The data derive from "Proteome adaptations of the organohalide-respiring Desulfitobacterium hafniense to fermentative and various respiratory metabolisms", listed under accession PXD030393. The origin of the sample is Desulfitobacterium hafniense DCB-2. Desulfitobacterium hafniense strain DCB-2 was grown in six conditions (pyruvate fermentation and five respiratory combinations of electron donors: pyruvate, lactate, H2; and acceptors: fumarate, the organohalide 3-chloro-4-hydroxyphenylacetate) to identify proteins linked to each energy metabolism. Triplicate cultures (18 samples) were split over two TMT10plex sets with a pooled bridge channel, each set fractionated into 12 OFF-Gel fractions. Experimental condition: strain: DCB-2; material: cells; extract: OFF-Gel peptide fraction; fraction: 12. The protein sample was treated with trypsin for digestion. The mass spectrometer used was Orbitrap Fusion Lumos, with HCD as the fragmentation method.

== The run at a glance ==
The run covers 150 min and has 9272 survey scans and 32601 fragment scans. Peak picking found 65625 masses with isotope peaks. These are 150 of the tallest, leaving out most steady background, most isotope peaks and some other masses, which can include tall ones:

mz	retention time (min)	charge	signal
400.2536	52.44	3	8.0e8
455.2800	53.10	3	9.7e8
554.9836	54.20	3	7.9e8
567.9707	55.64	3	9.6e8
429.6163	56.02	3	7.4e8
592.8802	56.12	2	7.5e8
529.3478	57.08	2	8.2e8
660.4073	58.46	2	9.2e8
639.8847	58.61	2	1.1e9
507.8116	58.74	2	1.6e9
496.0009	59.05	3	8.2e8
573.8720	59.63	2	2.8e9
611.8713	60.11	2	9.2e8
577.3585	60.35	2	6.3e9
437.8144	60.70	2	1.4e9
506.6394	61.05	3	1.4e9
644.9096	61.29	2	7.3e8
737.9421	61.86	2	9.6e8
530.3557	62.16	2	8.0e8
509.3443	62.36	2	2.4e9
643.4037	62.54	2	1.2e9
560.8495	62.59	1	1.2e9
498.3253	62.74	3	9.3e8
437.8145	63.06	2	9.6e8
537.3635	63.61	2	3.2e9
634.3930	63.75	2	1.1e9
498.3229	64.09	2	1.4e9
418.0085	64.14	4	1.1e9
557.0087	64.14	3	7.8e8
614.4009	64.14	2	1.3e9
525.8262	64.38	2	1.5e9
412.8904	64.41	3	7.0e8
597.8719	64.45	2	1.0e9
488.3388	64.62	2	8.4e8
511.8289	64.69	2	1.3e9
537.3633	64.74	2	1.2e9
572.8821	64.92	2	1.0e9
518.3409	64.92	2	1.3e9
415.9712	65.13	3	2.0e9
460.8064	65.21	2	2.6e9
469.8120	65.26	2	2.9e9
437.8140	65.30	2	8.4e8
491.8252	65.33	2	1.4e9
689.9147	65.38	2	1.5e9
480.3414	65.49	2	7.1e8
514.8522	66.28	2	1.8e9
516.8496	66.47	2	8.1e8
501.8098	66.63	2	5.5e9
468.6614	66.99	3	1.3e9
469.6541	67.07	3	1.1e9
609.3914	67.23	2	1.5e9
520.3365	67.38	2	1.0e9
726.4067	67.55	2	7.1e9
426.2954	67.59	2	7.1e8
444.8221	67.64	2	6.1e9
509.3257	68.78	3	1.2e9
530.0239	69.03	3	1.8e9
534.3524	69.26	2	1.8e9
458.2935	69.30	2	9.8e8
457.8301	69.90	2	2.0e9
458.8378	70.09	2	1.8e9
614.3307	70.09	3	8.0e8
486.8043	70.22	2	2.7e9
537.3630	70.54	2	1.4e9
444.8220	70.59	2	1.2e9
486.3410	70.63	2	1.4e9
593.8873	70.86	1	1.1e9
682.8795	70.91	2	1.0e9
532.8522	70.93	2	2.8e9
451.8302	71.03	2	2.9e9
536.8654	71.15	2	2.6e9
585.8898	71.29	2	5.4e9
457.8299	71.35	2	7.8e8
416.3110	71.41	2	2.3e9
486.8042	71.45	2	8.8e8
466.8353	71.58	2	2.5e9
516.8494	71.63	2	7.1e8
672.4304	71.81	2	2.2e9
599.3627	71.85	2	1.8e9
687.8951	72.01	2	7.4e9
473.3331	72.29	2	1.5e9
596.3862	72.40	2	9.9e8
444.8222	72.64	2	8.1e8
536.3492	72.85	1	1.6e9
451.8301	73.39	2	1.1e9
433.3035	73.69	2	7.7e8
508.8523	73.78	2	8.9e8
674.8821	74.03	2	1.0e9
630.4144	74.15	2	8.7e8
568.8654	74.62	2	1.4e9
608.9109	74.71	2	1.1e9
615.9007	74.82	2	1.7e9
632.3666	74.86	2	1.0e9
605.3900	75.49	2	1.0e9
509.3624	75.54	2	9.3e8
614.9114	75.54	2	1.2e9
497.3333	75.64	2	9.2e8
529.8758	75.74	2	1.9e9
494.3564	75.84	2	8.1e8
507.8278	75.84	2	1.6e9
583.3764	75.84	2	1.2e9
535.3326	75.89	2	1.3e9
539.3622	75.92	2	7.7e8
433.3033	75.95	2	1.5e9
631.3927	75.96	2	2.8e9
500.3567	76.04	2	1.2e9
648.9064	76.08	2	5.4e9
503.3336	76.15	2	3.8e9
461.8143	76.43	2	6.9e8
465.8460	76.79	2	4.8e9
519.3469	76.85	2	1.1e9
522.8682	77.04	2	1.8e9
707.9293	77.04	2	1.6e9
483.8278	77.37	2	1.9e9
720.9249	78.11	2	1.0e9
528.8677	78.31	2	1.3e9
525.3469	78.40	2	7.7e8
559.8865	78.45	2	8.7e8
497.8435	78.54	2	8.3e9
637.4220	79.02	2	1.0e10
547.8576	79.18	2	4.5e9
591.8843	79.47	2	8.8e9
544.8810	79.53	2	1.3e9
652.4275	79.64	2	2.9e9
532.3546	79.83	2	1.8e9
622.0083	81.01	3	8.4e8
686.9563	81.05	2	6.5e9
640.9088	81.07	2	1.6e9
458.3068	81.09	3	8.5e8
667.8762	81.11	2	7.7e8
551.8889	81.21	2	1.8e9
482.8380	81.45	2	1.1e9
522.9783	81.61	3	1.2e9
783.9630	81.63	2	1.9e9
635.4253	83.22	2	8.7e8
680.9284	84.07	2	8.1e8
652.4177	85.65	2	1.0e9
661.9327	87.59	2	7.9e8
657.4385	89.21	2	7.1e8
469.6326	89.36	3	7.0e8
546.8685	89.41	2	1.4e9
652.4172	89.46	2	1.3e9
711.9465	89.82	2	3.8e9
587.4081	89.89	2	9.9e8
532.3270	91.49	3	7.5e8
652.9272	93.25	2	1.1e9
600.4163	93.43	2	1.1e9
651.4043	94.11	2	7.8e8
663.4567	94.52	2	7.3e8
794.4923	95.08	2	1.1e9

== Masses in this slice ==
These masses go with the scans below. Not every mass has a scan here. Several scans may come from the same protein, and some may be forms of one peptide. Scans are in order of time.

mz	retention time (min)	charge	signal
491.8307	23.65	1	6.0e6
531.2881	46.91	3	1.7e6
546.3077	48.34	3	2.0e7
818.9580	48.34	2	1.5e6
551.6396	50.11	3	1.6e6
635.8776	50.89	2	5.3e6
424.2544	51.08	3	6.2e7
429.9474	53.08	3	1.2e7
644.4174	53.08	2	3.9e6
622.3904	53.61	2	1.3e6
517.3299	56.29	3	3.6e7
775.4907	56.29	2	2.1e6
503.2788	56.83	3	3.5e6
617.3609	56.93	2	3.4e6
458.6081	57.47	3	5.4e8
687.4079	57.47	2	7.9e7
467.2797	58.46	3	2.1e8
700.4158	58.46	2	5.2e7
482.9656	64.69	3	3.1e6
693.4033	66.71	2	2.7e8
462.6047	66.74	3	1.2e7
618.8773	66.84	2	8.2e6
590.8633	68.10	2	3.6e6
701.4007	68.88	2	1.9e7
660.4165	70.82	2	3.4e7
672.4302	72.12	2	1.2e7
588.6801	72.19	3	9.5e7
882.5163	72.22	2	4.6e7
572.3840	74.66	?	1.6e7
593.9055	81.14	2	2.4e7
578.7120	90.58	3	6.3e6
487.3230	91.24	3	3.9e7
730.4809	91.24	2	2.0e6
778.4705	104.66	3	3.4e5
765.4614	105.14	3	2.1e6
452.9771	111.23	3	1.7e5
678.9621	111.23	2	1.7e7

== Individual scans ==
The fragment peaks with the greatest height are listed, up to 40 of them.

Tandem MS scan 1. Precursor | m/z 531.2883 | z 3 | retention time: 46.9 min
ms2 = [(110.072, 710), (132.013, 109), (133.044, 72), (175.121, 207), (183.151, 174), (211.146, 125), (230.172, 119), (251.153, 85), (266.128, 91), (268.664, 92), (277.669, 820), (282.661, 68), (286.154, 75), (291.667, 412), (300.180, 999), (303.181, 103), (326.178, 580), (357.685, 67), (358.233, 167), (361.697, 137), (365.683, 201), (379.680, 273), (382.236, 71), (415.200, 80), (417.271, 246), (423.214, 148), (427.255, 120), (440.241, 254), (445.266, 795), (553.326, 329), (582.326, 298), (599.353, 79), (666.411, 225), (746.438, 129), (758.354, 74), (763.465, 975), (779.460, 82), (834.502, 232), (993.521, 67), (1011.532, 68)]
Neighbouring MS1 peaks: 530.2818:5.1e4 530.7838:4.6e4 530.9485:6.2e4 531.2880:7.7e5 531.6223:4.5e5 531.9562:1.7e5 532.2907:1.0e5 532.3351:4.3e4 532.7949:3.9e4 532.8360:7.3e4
Best match: no confident match

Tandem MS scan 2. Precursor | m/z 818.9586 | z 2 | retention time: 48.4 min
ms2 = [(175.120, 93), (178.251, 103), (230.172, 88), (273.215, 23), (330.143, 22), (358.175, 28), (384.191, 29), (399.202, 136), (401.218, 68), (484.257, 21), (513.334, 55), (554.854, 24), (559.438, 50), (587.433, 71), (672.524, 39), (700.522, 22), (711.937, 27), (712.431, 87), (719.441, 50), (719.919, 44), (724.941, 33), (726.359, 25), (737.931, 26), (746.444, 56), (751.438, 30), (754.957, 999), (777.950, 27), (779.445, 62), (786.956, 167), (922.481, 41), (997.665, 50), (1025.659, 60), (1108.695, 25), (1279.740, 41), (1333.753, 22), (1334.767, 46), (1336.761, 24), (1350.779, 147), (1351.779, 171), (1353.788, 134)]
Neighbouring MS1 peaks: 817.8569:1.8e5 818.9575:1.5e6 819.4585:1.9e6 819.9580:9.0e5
Best match: (tmt)-K(tmt)LM(ox)QNM(ox)PER (confidence 90%)
Peak annotations: 786.96 -> parent-CH4SO++, 175.12 -> y1, 230.17 -> whole tag, 587.43 -> b1, 401.22 -> y3, 1025.66 -> b5-CH4SO, 559.44 -> a1, 672.52 -> a2, 384.19 -> y3-NH3, 726.36 -> y6-CH4SO, 700.52 -> b2, 1333.75 -> b7, 484.26 -> y4-CH4SO

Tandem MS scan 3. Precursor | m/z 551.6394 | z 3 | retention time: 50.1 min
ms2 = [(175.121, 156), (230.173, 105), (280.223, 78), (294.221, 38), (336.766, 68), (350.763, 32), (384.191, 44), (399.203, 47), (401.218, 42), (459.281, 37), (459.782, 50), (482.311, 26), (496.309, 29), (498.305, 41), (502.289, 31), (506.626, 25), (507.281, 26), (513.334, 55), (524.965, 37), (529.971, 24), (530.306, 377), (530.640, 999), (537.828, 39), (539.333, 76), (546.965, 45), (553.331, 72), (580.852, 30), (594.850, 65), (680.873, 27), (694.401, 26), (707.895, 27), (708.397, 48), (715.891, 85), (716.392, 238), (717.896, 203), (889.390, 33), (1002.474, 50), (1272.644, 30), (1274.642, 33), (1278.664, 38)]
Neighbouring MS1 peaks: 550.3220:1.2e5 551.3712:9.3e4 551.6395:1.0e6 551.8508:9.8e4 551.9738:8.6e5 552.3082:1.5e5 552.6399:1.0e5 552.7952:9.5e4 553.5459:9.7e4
Best match: (tmt)-K(tmt)LM(ox)QNM(diox)PER (confidence 30%) or another sequence or form (confidence 70%)
Peak annotations: 175.12 -> y1, 230.17 -> whole tag, 1002.47 -> y8-CH4SO, 384.19 -> y3-NH3, 401.22 -> y3, 294.22 -> b1++, 889.39 -> y7-CH4SO, 350.76 -> b2++

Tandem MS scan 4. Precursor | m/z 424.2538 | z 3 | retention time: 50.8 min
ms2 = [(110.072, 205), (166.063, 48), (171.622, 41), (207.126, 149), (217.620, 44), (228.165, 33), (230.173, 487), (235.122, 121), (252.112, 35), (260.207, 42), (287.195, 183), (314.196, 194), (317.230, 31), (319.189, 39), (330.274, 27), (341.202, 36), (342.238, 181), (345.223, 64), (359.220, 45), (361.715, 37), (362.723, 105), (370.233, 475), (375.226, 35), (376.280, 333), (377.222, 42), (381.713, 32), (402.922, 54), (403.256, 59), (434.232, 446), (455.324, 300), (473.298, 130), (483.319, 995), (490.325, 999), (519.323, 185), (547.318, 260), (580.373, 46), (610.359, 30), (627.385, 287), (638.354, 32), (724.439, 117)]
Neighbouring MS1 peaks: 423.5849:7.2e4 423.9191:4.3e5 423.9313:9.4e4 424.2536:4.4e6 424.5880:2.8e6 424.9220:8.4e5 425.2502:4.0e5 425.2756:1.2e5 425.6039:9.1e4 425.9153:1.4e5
Best match: (tmt)-GM(ox)LPHNK(tmt) (confidence 99%)
Peak annotations: 490.33 -> y2, 483.32 -> b3-CH4SO, 230.17 -> whole tag, 370.23 -> b2-CH4SO, 434.23 -> b2, 376.28 -> y1, 627.39 -> y3, 547.32 -> b3, 110.07 -> imm(H), 314.20 -> y3++, 519.32 -> a3, 287.20 -> b1, 207.13 -> int. PH-CO, 473.30 -> y2-NH3, 235.12 -> int. PH, 724.44 -> y4, 362.72 -> y4++, 403.26 -> parent-CH4SO+++ M+1, 402.92 -> parent-CH4SO+++, 580.37 -> b4-CH4SO, 252.11 -> int. HN, 610.36 -> y3-NH3

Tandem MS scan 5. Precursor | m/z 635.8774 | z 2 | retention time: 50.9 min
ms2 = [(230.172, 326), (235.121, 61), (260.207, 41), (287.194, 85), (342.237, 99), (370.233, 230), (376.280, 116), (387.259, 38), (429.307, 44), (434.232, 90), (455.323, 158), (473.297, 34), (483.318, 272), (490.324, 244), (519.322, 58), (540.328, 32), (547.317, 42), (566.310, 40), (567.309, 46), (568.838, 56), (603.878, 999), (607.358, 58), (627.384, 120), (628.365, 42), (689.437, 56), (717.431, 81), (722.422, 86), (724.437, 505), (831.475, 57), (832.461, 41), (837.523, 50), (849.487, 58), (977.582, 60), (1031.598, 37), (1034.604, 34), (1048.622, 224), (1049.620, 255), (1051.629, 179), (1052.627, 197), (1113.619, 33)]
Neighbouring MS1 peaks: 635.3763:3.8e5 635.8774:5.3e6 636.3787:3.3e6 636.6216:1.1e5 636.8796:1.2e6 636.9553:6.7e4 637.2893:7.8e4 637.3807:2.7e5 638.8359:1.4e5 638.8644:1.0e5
Same neutral mass as scan 4, in a different charge state and at about the same time. Recurring here: that scan's b1, b2, b3, y1, y2, y3 and y4.
Best match: (tmt)-GM(ox)LPHNK(tmt) (confidence 99%)
Peak annotations: 603.88 -> parent-CH4SO++, 724.44 -> y4, 230.17 -> whole tag, 483.32 -> b3-CH4SO, 490.32 -> y2, 370.23 -> b2-CH4SO, 627.38 -> y3, 376.28 -> y1, 434.23 -> b2, 287.19 -> b1, 717.43 -> b5-CH4SO, 519.32 -> a3, 831.48 -> b6-CH4SO, 837.52 -> y5, 547.32 -> b3, 473.30 -> y2-NH3

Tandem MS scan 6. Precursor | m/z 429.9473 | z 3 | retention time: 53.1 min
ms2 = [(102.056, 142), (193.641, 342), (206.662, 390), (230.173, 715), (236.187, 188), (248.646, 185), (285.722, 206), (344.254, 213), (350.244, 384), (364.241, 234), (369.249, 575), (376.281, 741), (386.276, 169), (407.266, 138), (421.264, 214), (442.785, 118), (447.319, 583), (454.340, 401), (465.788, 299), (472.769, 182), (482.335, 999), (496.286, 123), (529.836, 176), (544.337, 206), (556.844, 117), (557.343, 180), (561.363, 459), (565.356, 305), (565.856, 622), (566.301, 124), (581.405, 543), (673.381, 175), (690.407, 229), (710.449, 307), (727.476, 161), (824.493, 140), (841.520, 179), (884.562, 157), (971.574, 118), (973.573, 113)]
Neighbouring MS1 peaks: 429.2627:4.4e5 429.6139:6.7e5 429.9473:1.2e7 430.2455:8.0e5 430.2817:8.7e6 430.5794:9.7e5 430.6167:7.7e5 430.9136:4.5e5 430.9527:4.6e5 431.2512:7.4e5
Best match: (tmt)-RIVENAK(tmt) (confidence 99%)
Peak annotations: 482.34 -> b2-NH3, 376.28 -> y1, 230.17 -> whole tag, 447.32 -> y2, 581.41 -> b3-NH3, 561.36 -> y3, 193.64 -> b1++, 710.45 -> b4-NH3, 364.24 -> b4++, 690.41 -> y4, 421.26 -> b5++, 544.34 -> y3-NH3, 841.52 -> b5, 673.38 -> y4-NH3, 386.28 -> b1, 727.48 -> b4, 102.06 -> imm(E), 824.49 -> b5-NH3

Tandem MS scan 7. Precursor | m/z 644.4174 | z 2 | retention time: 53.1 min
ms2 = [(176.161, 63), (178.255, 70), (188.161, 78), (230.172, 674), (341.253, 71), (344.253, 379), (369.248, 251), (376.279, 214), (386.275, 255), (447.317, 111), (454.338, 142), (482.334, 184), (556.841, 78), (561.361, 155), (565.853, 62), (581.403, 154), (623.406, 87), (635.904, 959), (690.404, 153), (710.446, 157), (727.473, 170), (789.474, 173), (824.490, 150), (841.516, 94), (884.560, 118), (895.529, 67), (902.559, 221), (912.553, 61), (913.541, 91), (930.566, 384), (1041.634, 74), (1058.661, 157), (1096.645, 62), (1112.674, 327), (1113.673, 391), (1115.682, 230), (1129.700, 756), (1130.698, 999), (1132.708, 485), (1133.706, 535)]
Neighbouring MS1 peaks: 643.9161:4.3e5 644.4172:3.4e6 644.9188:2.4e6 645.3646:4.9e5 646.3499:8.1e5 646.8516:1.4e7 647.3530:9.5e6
Same neutral mass as scan 6, in a different charge state and at about the same time. The peaks in common include scan 6's b1, b4, b5, y1, y2, y3 and y4.
Best match: (tmt)-RIVENAK(tmt) (confidence 99%)
Peak annotations: 635.90 -> parent-NH3++, 230.17 -> whole tag, 386.28 -> b1, 902.56 -> y6, 376.28 -> y1, 482.33 -> b2-NH3, 789.47 -> y5, 727.47 -> b4, 710.45 -> b4-NH3, 561.36 -> y3, 581.40 -> b3-NH3, 690.40 -> y4, 824.49 -> b5-NH3, 884.56 -> a6, 447.32 -> y2, 841.52 -> b5, 895.53 -> b6-NH3, 912.55 -> b6

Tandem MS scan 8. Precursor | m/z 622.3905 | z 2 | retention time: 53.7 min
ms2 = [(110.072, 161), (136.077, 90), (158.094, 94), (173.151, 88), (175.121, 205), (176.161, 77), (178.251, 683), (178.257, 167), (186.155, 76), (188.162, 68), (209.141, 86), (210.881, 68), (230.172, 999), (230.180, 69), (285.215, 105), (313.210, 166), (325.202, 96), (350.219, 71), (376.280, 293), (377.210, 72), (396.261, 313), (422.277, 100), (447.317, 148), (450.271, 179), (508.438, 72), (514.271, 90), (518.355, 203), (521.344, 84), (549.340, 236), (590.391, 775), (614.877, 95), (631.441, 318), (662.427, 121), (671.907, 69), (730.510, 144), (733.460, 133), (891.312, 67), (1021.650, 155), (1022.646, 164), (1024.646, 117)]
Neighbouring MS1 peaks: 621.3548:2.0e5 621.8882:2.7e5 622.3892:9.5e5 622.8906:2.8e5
Best match: (tmt)-M(ox)HVIAAK(tmt) (confidence 99%)
Peak annotations: 230.17 -> whole tag, 590.39 -> parent-CH4SO++, 631.44 -> y4, 376.28 -> y1, 549.34 -> b3-CH4SO, 518.36 -> y3, 450.27 -> b2-CH4SO, 110.07 -> imm(H), 447.32 -> y2, 730.51 -> y5, 733.46 -> b5-CH4SO, 662.43 -> b4-CH4SO, 514.27 -> b2, 377.21 -> b1

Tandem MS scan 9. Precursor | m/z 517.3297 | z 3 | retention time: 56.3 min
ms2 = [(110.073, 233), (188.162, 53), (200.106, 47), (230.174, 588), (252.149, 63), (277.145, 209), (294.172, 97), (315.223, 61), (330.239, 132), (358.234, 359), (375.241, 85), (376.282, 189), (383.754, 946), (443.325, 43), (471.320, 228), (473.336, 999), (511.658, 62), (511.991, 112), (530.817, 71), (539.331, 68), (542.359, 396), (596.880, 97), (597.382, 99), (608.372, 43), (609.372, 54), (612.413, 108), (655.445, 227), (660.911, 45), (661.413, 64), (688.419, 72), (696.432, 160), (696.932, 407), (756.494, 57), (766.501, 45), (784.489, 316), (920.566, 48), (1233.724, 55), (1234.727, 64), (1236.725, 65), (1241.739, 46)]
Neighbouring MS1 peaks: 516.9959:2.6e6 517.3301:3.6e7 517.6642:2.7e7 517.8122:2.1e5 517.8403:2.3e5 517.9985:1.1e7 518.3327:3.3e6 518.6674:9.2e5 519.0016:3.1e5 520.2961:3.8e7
Best match: (tmt)-QLALEHRPK(tmt) (confidence 99%)
Peak annotations: 473.34 -> y2, 383.75 -> y4++, 230.17 -> whole tag, 542.36 -> b3, 358.23 -> b1, 784.49 -> b5, 110.07 -> imm(H), 471.32 -> b2, 655.45 -> b4, 376.28 -> y1, 330.24 -> a1, 511.99 -> parent-NH3+++ M+1, 612.41 -> y3-NH3, 597.38 -> y8++ M+1, 294.17 -> int. HR, 596.88 -> y8++, 375.24 -> y4-NH3++, 530.82 -> b7-NH3++, 539.33 -> b7++, 511.66 -> parent-NH3+++, 315.22 -> y3++, 756.49 -> a5, 766.50 -> y4, 443.33 -> a2

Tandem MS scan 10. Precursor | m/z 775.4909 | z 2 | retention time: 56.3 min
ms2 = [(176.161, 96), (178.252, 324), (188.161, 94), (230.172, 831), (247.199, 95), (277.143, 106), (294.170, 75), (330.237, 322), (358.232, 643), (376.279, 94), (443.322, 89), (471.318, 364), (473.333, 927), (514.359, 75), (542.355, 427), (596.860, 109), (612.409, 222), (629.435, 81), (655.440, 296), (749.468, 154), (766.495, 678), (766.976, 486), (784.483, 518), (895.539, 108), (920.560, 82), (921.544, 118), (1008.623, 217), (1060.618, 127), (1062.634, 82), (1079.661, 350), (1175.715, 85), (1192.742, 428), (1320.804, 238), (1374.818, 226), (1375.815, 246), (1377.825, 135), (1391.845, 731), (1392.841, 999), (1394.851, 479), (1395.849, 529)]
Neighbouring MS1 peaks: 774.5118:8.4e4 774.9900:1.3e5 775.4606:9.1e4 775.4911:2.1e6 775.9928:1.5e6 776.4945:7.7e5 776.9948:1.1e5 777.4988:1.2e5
The same neutral mass as scan 9, in a different charge state and at about the same time. The peaks in common include that scan's b1, b2, b3, b4, b5, y1, y2 and y4.
Best match: (tmt)-QLALEHRPK(tmt) (confidence 99%)
Peak annotations: 473.33 -> y2, 230.17 -> whole tag, 766.50 -> y4, 358.23 -> b1, 784.48 -> b5, 766.98 -> parent-NH3++, 1192.74 -> y8, 542.36 -> b3, 471.32 -> b2, 1079.66 -> y7, 330.24 -> a1, 655.44 -> b4, 612.41 -> y3-NH3, 1008.62 -> y6, 749.47 -> y4-NH3, 1060.62 -> b7-NH3, 921.54 -> b6, 895.54 -> y5, 376.28 -> y1, 443.32 -> a2, 1175.72 -> y8-NH3, 1062.63 -> y7-NH3, 629.44 -> y3, 514.36 -> a3, 294.17 -> int. HR

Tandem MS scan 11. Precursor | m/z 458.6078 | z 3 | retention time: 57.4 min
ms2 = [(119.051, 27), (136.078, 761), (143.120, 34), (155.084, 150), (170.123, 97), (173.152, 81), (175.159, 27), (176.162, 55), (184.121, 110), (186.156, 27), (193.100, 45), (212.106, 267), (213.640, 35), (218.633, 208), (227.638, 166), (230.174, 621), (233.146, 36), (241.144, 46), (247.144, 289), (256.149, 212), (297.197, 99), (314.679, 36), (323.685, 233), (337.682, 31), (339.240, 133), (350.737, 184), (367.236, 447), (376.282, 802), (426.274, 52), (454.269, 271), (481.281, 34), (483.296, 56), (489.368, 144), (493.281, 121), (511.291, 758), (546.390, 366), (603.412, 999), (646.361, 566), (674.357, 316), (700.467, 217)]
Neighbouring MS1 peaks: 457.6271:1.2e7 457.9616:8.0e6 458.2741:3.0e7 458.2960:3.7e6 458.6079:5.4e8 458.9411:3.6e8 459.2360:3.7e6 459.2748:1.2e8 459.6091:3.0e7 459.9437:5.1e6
Best match: (tmt)-HSGYPGGLK(tmt) (confidence 99%)
Peak annotations: 603.41 -> y4, 376.28 -> y1, 136.08 -> imm(Y), 511.29 -> b3, 230.17 -> whole tag, 646.36 -> a4, 367.24 -> b1, 546.39 -> y3, 674.36 -> b4, 247.14 -> b3-H2O++, 454.27 -> b2, 212.11 -> int. PGG, 700.47 -> y5, 256.15 -> b3++, 218.63 -> b2-H2O++, 350.74 -> y5++, 227.64 -> b2++, 155.08 -> int. PG, 489.37 -> y2, 339.24 -> a1, 493.28 -> b3-H2O, 184.12 -> b1++, 483.30 -> a3, 426.27 -> a2, 337.68 -> b4++

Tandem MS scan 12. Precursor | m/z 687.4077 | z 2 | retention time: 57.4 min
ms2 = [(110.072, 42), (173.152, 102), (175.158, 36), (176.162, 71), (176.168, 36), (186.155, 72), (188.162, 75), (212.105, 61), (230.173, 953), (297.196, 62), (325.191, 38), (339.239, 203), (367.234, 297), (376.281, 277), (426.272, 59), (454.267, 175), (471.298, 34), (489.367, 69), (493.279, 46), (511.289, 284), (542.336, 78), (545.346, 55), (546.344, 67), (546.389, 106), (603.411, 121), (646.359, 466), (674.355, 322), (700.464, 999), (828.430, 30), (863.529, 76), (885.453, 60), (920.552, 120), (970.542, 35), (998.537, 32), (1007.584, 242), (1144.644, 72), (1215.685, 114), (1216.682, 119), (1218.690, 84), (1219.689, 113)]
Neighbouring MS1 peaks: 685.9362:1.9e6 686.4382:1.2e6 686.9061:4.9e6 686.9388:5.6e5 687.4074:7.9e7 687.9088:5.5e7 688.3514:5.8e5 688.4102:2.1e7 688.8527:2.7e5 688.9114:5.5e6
The same neutral mass as scan 11, in a different charge state and at about the same time. Shared peaks include that scan's b2, b3, b4, y1, y2, y3, y4 and y5.
Best match: (tmt)-HSGYPGGLK(tmt) (confidence 99%)
Peak annotations: 700.46 -> y5, 230.17 -> whole tag, 646.36 -> a4, 674.36 -> b4, 367.23 -> b1, 511.29 -> b3, 376.28 -> y1, 1007.58 -> y8, 339.24 -> a1, 454.27 -> b2, 603.41 -> y4, 920.55 -> y7, 546.39 -> y3, 863.53 -> y6, 489.37 -> y2, 212.11 -> int. PGG, 885.45 -> b7, 426.27 -> a2, 493.28 -> b3-H2O, 110.07 -> imm(H), 325.19 -> int. PGGL, 970.54 -> a8, 998.54 -> b8, 828.43 -> b6

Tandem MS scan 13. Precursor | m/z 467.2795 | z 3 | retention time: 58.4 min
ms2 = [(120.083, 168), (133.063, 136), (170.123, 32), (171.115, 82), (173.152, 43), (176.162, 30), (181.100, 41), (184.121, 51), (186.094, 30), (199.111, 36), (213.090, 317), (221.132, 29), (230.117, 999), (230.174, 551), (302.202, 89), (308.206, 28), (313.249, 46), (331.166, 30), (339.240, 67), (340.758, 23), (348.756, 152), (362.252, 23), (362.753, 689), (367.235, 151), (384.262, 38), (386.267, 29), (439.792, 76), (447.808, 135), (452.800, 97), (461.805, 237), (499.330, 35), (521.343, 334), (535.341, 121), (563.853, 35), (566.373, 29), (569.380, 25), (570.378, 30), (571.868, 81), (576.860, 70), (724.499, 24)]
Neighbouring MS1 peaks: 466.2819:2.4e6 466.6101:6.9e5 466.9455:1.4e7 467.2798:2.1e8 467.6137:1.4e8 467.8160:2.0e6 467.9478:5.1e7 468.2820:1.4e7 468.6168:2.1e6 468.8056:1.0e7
Best match: (tmt)-HK(tmt)PTFTPN (confidence 99%)
Peak annotations: 230.12 -> y2, 362.75 -> b2++, 230.17 -> whole tag, 213.09 -> y2-NH3, 461.81 -> b4++, 120.08 -> imm(F), 367.24 -> b1, 133.06 -> y1, 535.34 -> b5++, 452.80 -> b4-H2O++, 171.12 -> int. PT-CO, 576.86 -> b6-H2O++, 339.24 -> a1, 184.12 -> b1++, 181.10 -> int. PT-H2O, 199.11 -> int. PT, 331.17 -> y3, 724.50 -> b2

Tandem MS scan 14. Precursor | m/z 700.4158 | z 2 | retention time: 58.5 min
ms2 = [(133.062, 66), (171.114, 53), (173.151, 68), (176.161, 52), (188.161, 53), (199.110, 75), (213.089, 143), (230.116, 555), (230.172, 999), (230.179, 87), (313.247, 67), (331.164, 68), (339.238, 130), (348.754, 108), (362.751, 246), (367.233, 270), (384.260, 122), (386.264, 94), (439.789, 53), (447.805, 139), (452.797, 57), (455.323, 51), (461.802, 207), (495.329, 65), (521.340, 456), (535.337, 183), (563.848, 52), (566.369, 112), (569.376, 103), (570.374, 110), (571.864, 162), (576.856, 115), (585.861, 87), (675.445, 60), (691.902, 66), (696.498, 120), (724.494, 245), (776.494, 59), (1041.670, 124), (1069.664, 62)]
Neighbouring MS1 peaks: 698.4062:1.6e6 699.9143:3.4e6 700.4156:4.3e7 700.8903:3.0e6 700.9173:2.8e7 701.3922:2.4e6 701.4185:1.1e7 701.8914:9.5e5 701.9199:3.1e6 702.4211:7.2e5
The same neutral mass as scan 13, in a different charge state and at about the same time. The peaks in common include that scan's b1, b2, b4++, b5++, y1, y2 and y3.
Best match: (tmt)-HK(tmt)PTFTPN (confidence 99%)
Peak annotations: 230.17 -> whole tag, 230.12 -> y2, 367.23 -> b1, 724.49 -> b2, 461.80 -> b4++, 535.34 -> b5++, 213.09 -> y2-NH3, 339.24 -> a1, 1041.67 -> a5, 696.50 -> a2, 576.86 -> b6-H2O++, 585.86 -> b6++, 331.16 -> y3, 691.90 -> parent-NH3++, 133.06 -> y1, 1069.66 -> b5, 452.80 -> b4-H2O++

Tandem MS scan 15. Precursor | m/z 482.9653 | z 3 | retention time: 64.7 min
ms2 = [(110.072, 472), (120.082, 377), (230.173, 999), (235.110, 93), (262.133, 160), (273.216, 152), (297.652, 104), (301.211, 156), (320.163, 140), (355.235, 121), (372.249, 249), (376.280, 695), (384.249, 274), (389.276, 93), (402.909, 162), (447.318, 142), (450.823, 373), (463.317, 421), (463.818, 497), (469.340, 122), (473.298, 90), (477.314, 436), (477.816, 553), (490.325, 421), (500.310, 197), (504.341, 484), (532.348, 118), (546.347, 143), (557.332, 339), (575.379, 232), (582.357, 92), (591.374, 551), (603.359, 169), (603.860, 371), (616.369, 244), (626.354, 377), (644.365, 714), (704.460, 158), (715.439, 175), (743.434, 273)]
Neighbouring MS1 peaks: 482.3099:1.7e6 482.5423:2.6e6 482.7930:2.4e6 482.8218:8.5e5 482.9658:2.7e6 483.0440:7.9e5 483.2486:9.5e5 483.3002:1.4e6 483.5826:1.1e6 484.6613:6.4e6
Best match: (tmt)-AAQGSVLTNK(tmt) (confidence 99%)
Peak annotations: 230.17 -> whole tag, 644.37 -> b5, 376.28 -> y1, 591.37 -> y3, 490.33 -> y2, 626.35 -> b5-H2O, 557.33 -> b4, 743.43 -> b6, 372.25 -> b2, 616.37 -> a5, 500.31 -> b3, 715.44 -> a6, 704.46 -> y4, 301.21 -> b1, 273.22 -> a1, 473.30 -> y2-NH3

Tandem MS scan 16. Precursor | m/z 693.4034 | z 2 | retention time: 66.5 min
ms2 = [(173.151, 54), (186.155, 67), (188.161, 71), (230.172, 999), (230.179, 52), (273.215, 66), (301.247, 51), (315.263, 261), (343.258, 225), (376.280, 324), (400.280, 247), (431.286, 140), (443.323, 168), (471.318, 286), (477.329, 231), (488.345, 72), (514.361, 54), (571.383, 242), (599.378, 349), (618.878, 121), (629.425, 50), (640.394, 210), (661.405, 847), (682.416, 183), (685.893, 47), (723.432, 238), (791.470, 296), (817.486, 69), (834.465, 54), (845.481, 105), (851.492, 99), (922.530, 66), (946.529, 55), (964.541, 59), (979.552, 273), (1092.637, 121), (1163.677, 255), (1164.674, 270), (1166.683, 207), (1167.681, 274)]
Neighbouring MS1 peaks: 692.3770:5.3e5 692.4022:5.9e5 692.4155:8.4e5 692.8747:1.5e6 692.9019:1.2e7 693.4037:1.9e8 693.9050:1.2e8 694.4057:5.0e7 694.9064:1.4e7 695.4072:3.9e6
Best match: (tmt)-LGAQM(ox)YTK(tmt) (confidence 99%)
Peak annotations: 230.17 -> whole tag, 661.41 -> parent-CH4SO++, 599.38 -> b4, 376.28 -> y1, 471.32 -> b3, 979.55 -> y7-CH4SO, 315.26 -> a1, 400.28 -> b2, 571.38 -> a4, 723.43 -> y4-CH4SO, 477.33 -> y2, 343.26 -> b1, 640.39 -> y3, 682.42 -> b5-CH4SO, 443.32 -> a3, 845.48 -> b6-CH4SO, 851.49 -> y5-CH4SO, 922.53 -> y6-CH4SO, 946.53 -> b7-CH4SO

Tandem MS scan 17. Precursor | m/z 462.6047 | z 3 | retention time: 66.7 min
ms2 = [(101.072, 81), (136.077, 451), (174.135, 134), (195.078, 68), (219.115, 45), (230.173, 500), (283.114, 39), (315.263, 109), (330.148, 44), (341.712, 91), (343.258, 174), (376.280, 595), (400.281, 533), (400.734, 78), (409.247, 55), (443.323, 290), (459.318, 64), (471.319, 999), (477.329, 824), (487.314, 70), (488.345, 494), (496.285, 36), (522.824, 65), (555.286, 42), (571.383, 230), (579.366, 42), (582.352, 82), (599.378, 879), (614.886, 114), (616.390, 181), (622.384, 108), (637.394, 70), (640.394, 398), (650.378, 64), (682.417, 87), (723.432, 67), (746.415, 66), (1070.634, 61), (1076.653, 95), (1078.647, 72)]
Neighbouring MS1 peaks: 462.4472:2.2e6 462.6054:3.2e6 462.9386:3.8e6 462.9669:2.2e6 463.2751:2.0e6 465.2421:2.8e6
The same neutral mass as scan 16, in a different charge state and at about the same time. The peaks in common include that scan's b1, b2, b3, b4, y1, y2 and y3.
Best match: (tmt)-LGAQM(ox)YTK(tmt) (confidence 99%)
Peak annotations: 471.32 -> b3, 599.38 -> b4, 477.33 -> y2, 376.28 -> y1, 400.28 -> b2, 230.17 -> whole tag, 136.08 -> imm(Y), 640.39 -> y3, 443.32 -> a3, 571.38 -> a4, 343.26 -> b1, 315.26 -> a1, 622.38 -> y3-H2O, 682.42 -> b5-CH4SO, 582.35 -> b4-NH3, 101.07 -> imm(Q), 723.43 -> y4-CH4SO, 746.42 -> b5, 459.32 -> y2-H2O

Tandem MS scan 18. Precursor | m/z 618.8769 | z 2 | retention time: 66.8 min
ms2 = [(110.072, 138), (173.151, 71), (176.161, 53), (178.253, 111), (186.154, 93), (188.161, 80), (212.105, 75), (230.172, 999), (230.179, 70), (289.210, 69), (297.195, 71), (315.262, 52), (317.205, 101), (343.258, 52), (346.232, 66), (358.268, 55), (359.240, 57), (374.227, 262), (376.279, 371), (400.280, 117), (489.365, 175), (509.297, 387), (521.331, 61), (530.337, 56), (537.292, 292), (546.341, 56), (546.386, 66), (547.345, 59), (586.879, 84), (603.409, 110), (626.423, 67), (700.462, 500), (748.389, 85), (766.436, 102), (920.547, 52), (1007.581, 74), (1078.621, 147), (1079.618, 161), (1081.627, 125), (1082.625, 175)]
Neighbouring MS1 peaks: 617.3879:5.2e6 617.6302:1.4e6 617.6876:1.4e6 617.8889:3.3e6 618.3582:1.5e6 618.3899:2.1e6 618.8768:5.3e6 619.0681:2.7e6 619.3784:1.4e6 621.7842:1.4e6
Against scan 12, this peptide measures about 137.06 Da lighter. Shared peaks include scan 12's y1, y2, y3, y4, y5 and y7. Shifted by that mass: scan 12's b2 to 317.21 (b1 here), b3 to 374.23 (b2 here), b4 to 537.29 (b3 here), b7 to 748.39 (b6 here).
Best match: (tmt)-SGYPGGLK(tmt) (confidence 99%)
Peak annotations: 230.17 -> whole tag, 700.46 -> y5, 509.30 -> a3, 376.28 -> y1, 537.29 -> b3, 374.23 -> b2, 489.37 -> y2, 603.41 -> y4, 317.21 -> b1, 748.39 -> b6, 212.11 -> int. PGG, 289.21 -> a1, 346.23 -> a2, 546.39 -> y3, 358.27 -> y1-H2O, 920.55 -> y7

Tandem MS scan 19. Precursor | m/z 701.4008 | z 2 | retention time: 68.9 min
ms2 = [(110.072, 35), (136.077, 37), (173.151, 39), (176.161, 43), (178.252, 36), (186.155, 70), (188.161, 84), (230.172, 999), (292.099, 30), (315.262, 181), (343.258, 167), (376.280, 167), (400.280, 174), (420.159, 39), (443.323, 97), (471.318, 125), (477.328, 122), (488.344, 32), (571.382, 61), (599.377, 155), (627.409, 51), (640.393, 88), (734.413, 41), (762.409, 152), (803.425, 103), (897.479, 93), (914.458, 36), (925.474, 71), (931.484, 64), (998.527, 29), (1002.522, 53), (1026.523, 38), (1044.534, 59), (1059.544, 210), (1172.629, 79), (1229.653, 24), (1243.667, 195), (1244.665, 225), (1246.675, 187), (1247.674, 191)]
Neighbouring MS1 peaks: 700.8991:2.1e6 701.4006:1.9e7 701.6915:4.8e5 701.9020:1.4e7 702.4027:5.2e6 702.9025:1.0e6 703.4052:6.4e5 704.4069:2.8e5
Compared with scan 17, this peptide measures about 15.99 Da heavier. The peaks in common include that scan's b1, b2, b3, b4, y1, y2 and y3. Moved by the same mass: that scan's b5 to 762.41.
Best match: (tmt)-LGAQM(diox)YTK(tmt) (confidence 90%)
Peak annotations: 230.17 -> whole tag, 1059.54 -> y7, 315.26 -> a1, 400.28 -> b2, 343.26 -> b1, 376.28 -> y1, 599.38 -> b4, 762.41 -> b5, 471.32 -> b3, 477.33 -> y2, 803.43 -> y4, 443.32 -> a3, 897.48 -> a6, 640.39 -> y3, 925.47 -> b6, 931.48 -> y5, 571.38 -> a4, 1002.52 -> y6, 734.41 -> a5, 420.16 -> int. GAQM(diox), 1026.52 -> b7, 136.08 -> imm(Y), 914.46 -> y5-NH3, 292.10 -> int. QM(diox), 998.53 -> a7

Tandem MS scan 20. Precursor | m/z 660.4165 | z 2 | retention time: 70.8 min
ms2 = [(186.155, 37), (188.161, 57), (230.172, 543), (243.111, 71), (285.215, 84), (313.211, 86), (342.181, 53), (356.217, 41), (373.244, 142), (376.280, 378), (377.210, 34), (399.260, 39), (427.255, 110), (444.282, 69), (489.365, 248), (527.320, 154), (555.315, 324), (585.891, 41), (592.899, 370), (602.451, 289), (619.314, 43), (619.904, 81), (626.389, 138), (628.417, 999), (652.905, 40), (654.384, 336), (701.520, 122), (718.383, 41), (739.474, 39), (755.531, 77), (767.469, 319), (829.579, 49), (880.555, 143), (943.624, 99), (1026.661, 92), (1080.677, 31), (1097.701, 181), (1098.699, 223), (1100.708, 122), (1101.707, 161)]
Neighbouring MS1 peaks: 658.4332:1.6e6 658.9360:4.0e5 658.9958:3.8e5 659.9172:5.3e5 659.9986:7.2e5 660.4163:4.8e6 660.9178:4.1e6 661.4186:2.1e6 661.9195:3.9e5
Best match: (tmt)-M(ox)NQVLIK(tmt) (confidence 99%)
Peak annotations: 628.42 -> parent-CH4SO++, 230.17 -> whole tag, 376.28 -> y1, 654.38 -> b4-CH4SO, 555.32 -> b3-CH4SO, 767.47 -> b5-CH4SO, 602.45 -> y3, 489.37 -> y2, 880.56 -> b6-CH4SO, 701.52 -> y4, 427.26 -> b2-CH4SO, 943.62 -> y6, 342.18 -> int. NQV, 829.58 -> y5, 619.31 -> b3, 718.38 -> b4, 377.21 -> b1

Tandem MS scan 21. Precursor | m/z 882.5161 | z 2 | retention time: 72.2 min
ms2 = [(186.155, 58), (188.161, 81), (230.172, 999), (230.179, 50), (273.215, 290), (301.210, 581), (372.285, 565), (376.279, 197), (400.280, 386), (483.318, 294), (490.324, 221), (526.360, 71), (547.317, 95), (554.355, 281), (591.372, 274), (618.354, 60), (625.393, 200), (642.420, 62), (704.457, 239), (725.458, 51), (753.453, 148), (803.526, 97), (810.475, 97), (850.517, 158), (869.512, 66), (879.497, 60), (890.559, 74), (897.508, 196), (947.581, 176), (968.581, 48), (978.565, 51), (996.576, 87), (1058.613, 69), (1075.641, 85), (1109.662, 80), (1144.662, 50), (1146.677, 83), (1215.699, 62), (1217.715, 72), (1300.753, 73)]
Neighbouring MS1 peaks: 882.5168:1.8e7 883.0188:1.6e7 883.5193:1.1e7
Compared with scan 15, this peptide measures about 317.14 Da heavier. The peaks in common include that scan's b1, y1, y2, y3 and y4.
Best match: (tmt)-AVM(ox)AAQGSVLTNK(tmt) (confidence 99%)
Peak annotations: 230.17 -> whole tag, 301.21 -> b1, 372.29 -> a2, 400.28 -> b2, 483.32 -> b3-CH4SO, 273.22 -> a1, 554.36 -> b4-CH4SO, 591.37 -> y3, 704.46 -> y4, 490.32 -> y2, 625.39 -> b5-CH4SO, 376.28 -> y1, 897.51 -> b8-CH4SO, 947.58 -> y7, 850.52 -> parent-CH4SO++, 753.45 -> b6-CH4SO, 803.53 -> y5, 810.48 -> b7-CH4SO, 547.32 -> b3, 996.58 -> b9-CH4SO, 1075.64 -> y8, 1146.68 -> y9, 1109.66 -> b10-CH4SO, 890.56 -> y6, 1300.75 -> y11-CH4SO, 1217.72 -> y10, 1058.61 -> y8-NH3, 618.35 -> b4

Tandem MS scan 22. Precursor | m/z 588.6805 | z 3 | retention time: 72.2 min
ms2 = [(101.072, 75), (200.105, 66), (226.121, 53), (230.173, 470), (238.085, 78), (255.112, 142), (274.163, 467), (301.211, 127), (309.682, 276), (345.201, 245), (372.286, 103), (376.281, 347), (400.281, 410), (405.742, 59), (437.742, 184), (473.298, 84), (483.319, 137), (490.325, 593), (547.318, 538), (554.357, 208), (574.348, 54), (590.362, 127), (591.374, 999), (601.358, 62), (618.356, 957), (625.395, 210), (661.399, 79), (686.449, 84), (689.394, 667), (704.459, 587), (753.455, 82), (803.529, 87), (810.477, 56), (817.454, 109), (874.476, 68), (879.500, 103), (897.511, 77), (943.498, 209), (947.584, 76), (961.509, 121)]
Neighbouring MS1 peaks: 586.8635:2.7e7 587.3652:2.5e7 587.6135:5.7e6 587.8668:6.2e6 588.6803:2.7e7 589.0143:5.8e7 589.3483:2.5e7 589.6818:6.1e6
The same neutral mass as scan 21, in a different charge state and at about the same time. The peaks in common include that scan's b3, b4, y1, y2, y3, y4, y5 and y7.
Best match: (tmt)-AVM(ox)AAQGSVLTNK(tmt) (confidence 99%)
Peak annotations: 591.37 -> y3, 618.36 -> b4, 689.39 -> b5, 490.33 -> y2, 704.46 -> y4, 547.32 -> b3, 230.17 -> whole tag, 400.28 -> b2, 376.28 -> y1, 625.40 -> b5-CH4SO, 943.50 -> b8-H2O, 554.36 -> b4-CH4SO, 483.32 -> b3-CH4SO, 301.21 -> b1, 590.36 -> a4, 961.51 -> b8, 817.45 -> b6, 372.29 -> a2, 803.53 -> y5, 473.30 -> y2-NH3, 686.45 -> y4-H2O, 753.46 -> b6-CH4SO, 661.40 -> a5, 897.51 -> b8-CH4SO, 947.58 -> y7, 101.07 -> imm(Q), 874.48 -> b7, 200.11 -> int. AQ, 810.48 -> b7-CH4SO, 574.35 -> y3-NH3

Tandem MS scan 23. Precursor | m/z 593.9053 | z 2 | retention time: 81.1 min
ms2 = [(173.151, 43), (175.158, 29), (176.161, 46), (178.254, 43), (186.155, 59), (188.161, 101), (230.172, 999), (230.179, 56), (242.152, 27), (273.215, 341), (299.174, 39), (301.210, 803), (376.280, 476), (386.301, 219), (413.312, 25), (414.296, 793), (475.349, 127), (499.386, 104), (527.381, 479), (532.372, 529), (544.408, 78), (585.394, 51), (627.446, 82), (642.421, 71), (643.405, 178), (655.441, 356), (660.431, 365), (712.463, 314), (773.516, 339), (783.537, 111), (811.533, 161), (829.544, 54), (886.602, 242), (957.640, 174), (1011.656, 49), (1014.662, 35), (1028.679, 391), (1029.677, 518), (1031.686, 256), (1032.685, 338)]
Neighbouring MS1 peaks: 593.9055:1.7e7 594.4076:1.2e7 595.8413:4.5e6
Best match: (tmt)-ALLQGVK(tmt) (confidence 99%)
Peak annotations: 230.17 -> whole tag, 301.21 -> b1, 414.30 -> b2, 532.37 -> y3, 527.38 -> b3, 376.28 -> y1, 660.43 -> y4, 655.44 -> b4, 273.22 -> a1, 773.52 -> y5, 712.46 -> b5, 886.60 -> y6, 386.30 -> a2, 643.41 -> y4-NH3, 811.53 -> b6, 475.35 -> y2, 783.54 -> a6, 499.39 -> a3, 627.45 -> a4, 642.42 -> y4-H2O, 585.39 -> parent-NH3++, 299.17 -> int. LQG, 242.15 -> int. LQ

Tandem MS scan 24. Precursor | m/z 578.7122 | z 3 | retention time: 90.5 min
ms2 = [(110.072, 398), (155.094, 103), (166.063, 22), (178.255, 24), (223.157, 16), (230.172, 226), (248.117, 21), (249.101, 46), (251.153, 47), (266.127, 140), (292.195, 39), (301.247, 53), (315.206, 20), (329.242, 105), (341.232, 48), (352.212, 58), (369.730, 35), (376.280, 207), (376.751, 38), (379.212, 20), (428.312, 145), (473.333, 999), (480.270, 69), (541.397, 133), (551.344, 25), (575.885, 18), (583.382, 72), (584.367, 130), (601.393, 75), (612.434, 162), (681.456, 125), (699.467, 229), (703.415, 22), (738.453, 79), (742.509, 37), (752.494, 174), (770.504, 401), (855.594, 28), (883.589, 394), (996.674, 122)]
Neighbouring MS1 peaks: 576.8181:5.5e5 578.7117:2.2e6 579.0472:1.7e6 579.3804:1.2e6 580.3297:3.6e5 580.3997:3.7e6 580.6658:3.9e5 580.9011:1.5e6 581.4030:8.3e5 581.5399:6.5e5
Best match: (tmt)-VVLASALIHQPK(tmt) (confidence 99%)
Peak annotations: 473.33 -> y2, 770.50 -> b6, 110.07 -> imm(H), 883.59 -> b7, 699.47 -> b5, 230.17 -> whole tag, 376.28 -> y1, 752.49 -> b6-H2O, 612.43 -> b4, 428.31 -> b2, 266.13 -> int. HQ, 541.40 -> b3, 584.37 -> y3-NH3, 681.46 -> b5-H2O, 996.67 -> b8, 329.24 -> b1, 738.45 -> y4, 601.39 -> y3, 583.38 -> y3-H2O, 301.25 -> a1, 251.15 -> int. IH, 742.51 -> a6, 369.73 -> y4++, 855.59 -> a7, 379.21 -> int. IHQ, 223.16 -> int. IH-CO

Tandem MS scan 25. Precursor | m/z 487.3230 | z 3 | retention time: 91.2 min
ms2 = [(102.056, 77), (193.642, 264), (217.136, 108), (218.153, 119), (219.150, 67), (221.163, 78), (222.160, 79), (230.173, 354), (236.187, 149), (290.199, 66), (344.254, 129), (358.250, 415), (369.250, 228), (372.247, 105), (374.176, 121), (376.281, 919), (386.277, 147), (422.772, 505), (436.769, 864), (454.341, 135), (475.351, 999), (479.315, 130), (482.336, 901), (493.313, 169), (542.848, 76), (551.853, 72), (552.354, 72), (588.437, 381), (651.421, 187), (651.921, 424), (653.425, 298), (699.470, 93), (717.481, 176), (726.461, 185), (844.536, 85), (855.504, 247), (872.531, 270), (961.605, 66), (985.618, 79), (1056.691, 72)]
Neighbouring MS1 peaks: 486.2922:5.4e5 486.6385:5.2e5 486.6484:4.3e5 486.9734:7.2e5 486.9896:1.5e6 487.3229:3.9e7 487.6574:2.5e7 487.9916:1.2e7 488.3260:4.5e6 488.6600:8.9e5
Best match: (tmt)-RLPFEIVK(tmt) (confidence 99%)
Peak annotations: 475.35 -> y2, 376.28 -> y1, 482.34 -> b2-NH3, 436.77 -> b5++, 588.44 -> y3, 230.17 -> whole tag, 872.53 -> b5, 193.64 -> b1++, 855.50 -> b5-NH3, 726.46 -> b4-NH3, 717.48 -> y4, 493.31 -> b6++, 386.28 -> b1, 374.18 -> int. PFE, 372.25 -> b4++, 699.47 -> y4-H2O, 844.54 -> a5, 985.62 -> b6, 102.06 -> imm(E), 542.85 -> b7++, 290.20 -> b3-NH3++, 961.61 -> y6

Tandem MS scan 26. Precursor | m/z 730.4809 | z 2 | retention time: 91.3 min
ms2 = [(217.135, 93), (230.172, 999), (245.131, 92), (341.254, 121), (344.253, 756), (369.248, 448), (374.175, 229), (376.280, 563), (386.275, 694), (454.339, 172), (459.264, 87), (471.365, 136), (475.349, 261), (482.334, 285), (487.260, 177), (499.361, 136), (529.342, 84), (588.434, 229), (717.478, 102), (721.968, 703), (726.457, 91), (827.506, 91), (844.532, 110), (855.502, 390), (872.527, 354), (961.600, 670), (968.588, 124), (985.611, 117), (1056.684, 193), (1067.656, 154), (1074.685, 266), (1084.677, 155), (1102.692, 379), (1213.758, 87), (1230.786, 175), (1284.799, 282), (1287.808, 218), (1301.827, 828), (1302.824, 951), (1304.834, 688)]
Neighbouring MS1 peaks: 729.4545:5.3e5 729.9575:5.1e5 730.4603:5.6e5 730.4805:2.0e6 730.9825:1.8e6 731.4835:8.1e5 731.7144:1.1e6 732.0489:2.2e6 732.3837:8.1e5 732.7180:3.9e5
The same neutral mass as scan 25, in a different charge state and at about the same time. Shared peaks include that scan's b1, b5, b6, y1, y2, y3, y4 and y6.
Best match: (tmt)-RLPFEIVK(tmt) (confidence 99%)
Peak annotations: 230.17 -> whole tag, 721.97 -> parent-NH3++, 386.28 -> b1, 961.60 -> y6, 376.28 -> y1, 855.50 -> b5-NH3, 872.53 -> b5, 482.33 -> b2-NH3, 1074.69 -> y7, 475.35 -> y2, 588.43 -> y3, 374.18 -> int. PFE, 1056.68 -> y7-H2O, 487.26 -> int. LPFE, 1084.68 -> b7, 1067.66 -> b7-NH3, 471.37 -> a2, 499.36 -> b2, 968.59 -> b6-NH3, 985.61 -> b6, 844.53 -> a5, 717.48 -> y4, 217.14 -> int. PF-CO, 245.13 -> int. PF, 726.46 -> b4-NH3

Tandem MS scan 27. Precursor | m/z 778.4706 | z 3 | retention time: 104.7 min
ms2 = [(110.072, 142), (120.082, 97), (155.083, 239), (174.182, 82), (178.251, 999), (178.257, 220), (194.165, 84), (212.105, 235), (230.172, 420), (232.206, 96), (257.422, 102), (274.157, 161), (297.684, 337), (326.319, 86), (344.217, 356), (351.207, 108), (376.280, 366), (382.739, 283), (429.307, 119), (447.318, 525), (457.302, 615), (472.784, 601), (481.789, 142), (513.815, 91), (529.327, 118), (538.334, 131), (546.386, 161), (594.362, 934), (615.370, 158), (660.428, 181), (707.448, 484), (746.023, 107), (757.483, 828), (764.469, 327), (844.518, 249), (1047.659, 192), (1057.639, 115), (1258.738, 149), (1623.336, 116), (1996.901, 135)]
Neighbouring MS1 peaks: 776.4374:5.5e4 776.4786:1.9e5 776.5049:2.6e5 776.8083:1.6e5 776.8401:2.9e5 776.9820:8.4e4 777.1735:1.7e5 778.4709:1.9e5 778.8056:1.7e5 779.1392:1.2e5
Best match: (tmt)-NIHLGPTLPGFLSPNVAK(tmt) (confidence 99%)
Peak annotations: 594.36 -> b3, 757.48 -> y5, 457.30 -> b2, 472.78 -> b7-H2O++, 447.32 -> y2, 707.45 -> b4, 230.17 -> whole tag, 376.28 -> y1, 344.22 -> b1, 297.68 -> b3++, 764.47 -> b5, 382.74 -> b5++, 844.52 -> y6, 155.08 -> int. GP, 212.11 -> int. PN, 660.43 -> y4, 546.39 -> y3, 615.37 -> b10++, 1258.74 -> y10, 110.07 -> imm(H), 481.79 -> b7++, 538.33 -> b8++, 429.31 -> a2, 529.33 -> b8-H2O++, 1057.64 -> b8-H2O, 120.08 -> imm(F)

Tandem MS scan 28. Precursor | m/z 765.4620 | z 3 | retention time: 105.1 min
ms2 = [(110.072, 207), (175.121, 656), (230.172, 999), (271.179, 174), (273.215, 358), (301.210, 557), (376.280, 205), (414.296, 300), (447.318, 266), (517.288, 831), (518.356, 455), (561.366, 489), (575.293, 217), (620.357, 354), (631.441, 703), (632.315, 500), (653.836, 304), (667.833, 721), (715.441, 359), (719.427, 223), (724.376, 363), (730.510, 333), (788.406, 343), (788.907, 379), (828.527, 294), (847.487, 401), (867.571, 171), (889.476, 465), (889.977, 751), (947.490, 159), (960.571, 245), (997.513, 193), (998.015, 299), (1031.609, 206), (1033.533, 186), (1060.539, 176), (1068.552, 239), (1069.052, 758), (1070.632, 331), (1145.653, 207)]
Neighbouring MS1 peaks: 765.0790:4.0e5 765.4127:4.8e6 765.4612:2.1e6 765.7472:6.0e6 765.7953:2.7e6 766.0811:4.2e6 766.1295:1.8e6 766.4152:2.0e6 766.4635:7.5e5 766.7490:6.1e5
Compared with scan 8, the neutral mass is about 1050.60 Da heavier. Recurring here: that scan's y1, y2, y3, y4 and y5.
Best match: (tmt)-AIFPGIQGGPLM(ox)HVIAAK(tmt) (confidence 99%)
Peak annotations: 230.17 -> whole tag, 631.44 -> y4, 301.21 -> b1, 561.37 -> b3, 518.36 -> y3, 715.44 -> b5, 273.22 -> a1, 730.51 -> y5, 1070.63 -> b9, 414.30 -> b2, 828.53 -> b6, 447.32 -> y2, 110.07 -> imm(H), 376.28 -> y1, 867.57 -> y6

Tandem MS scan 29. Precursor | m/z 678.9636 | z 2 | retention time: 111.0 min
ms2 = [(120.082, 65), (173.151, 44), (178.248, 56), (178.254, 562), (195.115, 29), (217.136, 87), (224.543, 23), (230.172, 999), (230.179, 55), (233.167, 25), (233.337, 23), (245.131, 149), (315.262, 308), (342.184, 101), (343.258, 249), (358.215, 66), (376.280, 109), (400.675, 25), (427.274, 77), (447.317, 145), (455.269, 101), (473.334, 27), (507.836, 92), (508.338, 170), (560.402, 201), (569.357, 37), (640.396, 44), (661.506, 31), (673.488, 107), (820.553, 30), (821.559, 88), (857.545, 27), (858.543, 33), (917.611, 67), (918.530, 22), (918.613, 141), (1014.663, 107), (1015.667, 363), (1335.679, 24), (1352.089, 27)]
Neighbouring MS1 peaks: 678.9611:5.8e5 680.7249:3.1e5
Best match: (tmt)-IPPFIIAK(tmt) (confidence 99%)
Peak annotations: 230.17 -> whole tag, 315.26 -> a1, 343.26 -> b1, 560.40 -> y3, 447.32 -> y2, 376.28 -> y1, 673.49 -> y4, 1014.66 -> y7, 342.18 -> int. PPF, 455.27 -> int. PPFI, 507.84 -> y7++, 917.61 -> y6, 358.22 -> int. PFI, 120.08 -> imm(F), 820.55 -> y5

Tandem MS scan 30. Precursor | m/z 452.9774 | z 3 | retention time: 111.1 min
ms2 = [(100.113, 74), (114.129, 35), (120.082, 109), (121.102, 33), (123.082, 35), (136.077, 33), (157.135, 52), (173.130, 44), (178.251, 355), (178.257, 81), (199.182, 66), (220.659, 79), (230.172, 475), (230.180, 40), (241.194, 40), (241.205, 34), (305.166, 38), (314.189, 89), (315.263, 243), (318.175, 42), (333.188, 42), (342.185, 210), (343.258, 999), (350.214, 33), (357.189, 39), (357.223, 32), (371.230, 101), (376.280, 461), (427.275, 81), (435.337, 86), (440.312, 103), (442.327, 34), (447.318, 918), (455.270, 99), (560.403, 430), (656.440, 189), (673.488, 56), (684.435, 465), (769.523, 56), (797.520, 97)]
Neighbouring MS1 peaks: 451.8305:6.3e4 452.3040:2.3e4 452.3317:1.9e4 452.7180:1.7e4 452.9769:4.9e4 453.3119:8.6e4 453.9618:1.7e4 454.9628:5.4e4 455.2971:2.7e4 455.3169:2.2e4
Same neutral mass as scan 29, at another charge and at about the same time. Recurring here: scan 29's b1, y1, y2, y3 and y4.
Best match: (tmt)-IPPFIIAK(tmt) (confidence 99%)
Peak annotations: 343.26 -> b1, 447.32 -> y2, 230.17 -> whole tag, 684.44 -> b4, 376.28 -> y1, 560.40 -> y3, 315.26 -> a1, 342.19 -> int. PPF, 656.44 -> a4, 120.08 -> imm(F), 440.31 -> b2, 455.27 -> int. PPFI, 797.52 -> b5, 769.52 -> a5, 673.49 -> y4

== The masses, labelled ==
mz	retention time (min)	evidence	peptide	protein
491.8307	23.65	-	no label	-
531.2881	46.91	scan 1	no label	-
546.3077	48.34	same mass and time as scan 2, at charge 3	(tmt)-K(tmt)LM(ox)QNM(ox)PER	rplM
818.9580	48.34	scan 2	(tmt)-K(tmt)LM(ox)QNM(ox)PER	rplM
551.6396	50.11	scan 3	(tmt)-K(tmt)LM(ox)QNM(diox)PER (only a guess)	rplM, if the peptide is right
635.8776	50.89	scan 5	(tmt)-GM(ox)LPHNK(tmt)	rplM
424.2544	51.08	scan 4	(tmt)-GM(ox)LPHNK(tmt)	rplM
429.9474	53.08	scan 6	(tmt)-RIVENAK(tmt)	glyA
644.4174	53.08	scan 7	(tmt)-RIVENAK(tmt)	glyA
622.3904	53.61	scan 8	(tmt)-M(ox)HVIAAK(tmt)	glyA
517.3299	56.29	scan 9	(tmt)-QLALEHRPK(tmt)	glyA
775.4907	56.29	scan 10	(tmt)-QLALEHRPK(tmt)	glyA
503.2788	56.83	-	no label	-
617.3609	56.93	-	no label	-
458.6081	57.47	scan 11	(tmt)-HSGYPGGLK(tmt)	rplM
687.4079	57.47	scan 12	(tmt)-HSGYPGGLK(tmt)	rplM
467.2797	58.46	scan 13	(tmt)-HK(tmt)PTFTPN	rplM
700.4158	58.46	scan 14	(tmt)-HK(tmt)PTFTPN	rplM
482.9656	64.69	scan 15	(tmt)-AAQGSVLTNK(tmt)	glyA
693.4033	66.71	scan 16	(tmt)-LGAQM(ox)YTK(tmt)	rplM
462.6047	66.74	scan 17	(tmt)-LGAQM(ox)YTK(tmt)	rplM
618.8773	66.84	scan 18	(tmt)-SGYPGGLK(tmt)	rplM
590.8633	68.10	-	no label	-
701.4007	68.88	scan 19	(tmt)-LGAQM(diox)YTK(tmt)	rplM
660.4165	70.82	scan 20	(tmt)-M(ox)NQVLIK(tmt)	ABC transporter related (B8FV75)
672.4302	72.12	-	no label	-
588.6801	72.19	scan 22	(tmt)-AVM(ox)AAQGSVLTNK(tmt)	glyA
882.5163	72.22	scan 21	(tmt)-AVM(ox)AAQGSVLTNK(tmt)	glyA
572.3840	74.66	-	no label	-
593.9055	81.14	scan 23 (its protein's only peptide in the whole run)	(tmt)-ALLQGVK(tmt)	1-(5-phosphoribosyl)-5-amino-4-imidazole-carboxylate (AIR) carboxylase (B8FYL2) (rests on one peptide)
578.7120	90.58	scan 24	(tmt)-VVLASALIHQPK(tmt)	ABC transporter related (B8FV75)
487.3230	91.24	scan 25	(tmt)-RLPFEIVK(tmt)	cysteine desulfurase (B8FSD7)
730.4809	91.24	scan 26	(tmt)-RLPFEIVK(tmt)	cysteine desulfurase (B8FSD7)
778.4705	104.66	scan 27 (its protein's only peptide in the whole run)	(tmt)-NIHLGPTLPGFLSPNVAK(tmt)	hcp (rests on one peptide)
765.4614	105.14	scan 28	(tmt)-AIFPGIQGGPLM(ox)HVIAAK(tmt)	glyA
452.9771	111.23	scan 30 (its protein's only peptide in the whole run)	(tmt)-IPPFIIAK(tmt)	Uncharacterized protein (B8FXC8) (rests on one peptide)
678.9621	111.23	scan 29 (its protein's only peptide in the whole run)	(tmt)-IPPFIIAK(tmt)	Uncharacterized protein (B8FXC8) (rests on one peptide)

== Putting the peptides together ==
- Scans 2, 4, 5, 11, 12, 13, 14, 16, 17, 18 and 19: 6 peptides of Large ribosomal subunit protein uL13 (rplM, B8FW04). These scans cover residues 40-47, 77-85, 91-99 and 107-121 of its 143 residues. Scan 3 may belong here too.
- Scans 6, 7, 8, 9, 10, 15, 21, 22 and 28: 6 peptides of Serine hydroxymethyltransferase (glyA, B8FZ69). These scans cover residues 42-54, 161-169, 253-270 and 288-294 of its 417 residues.
- Scans 20 and 24: 2 peptides of ABC transporter related (Dhaf_2557, B8FV75). These scans cover residues 1-7 and 145-156 of its 259 residues.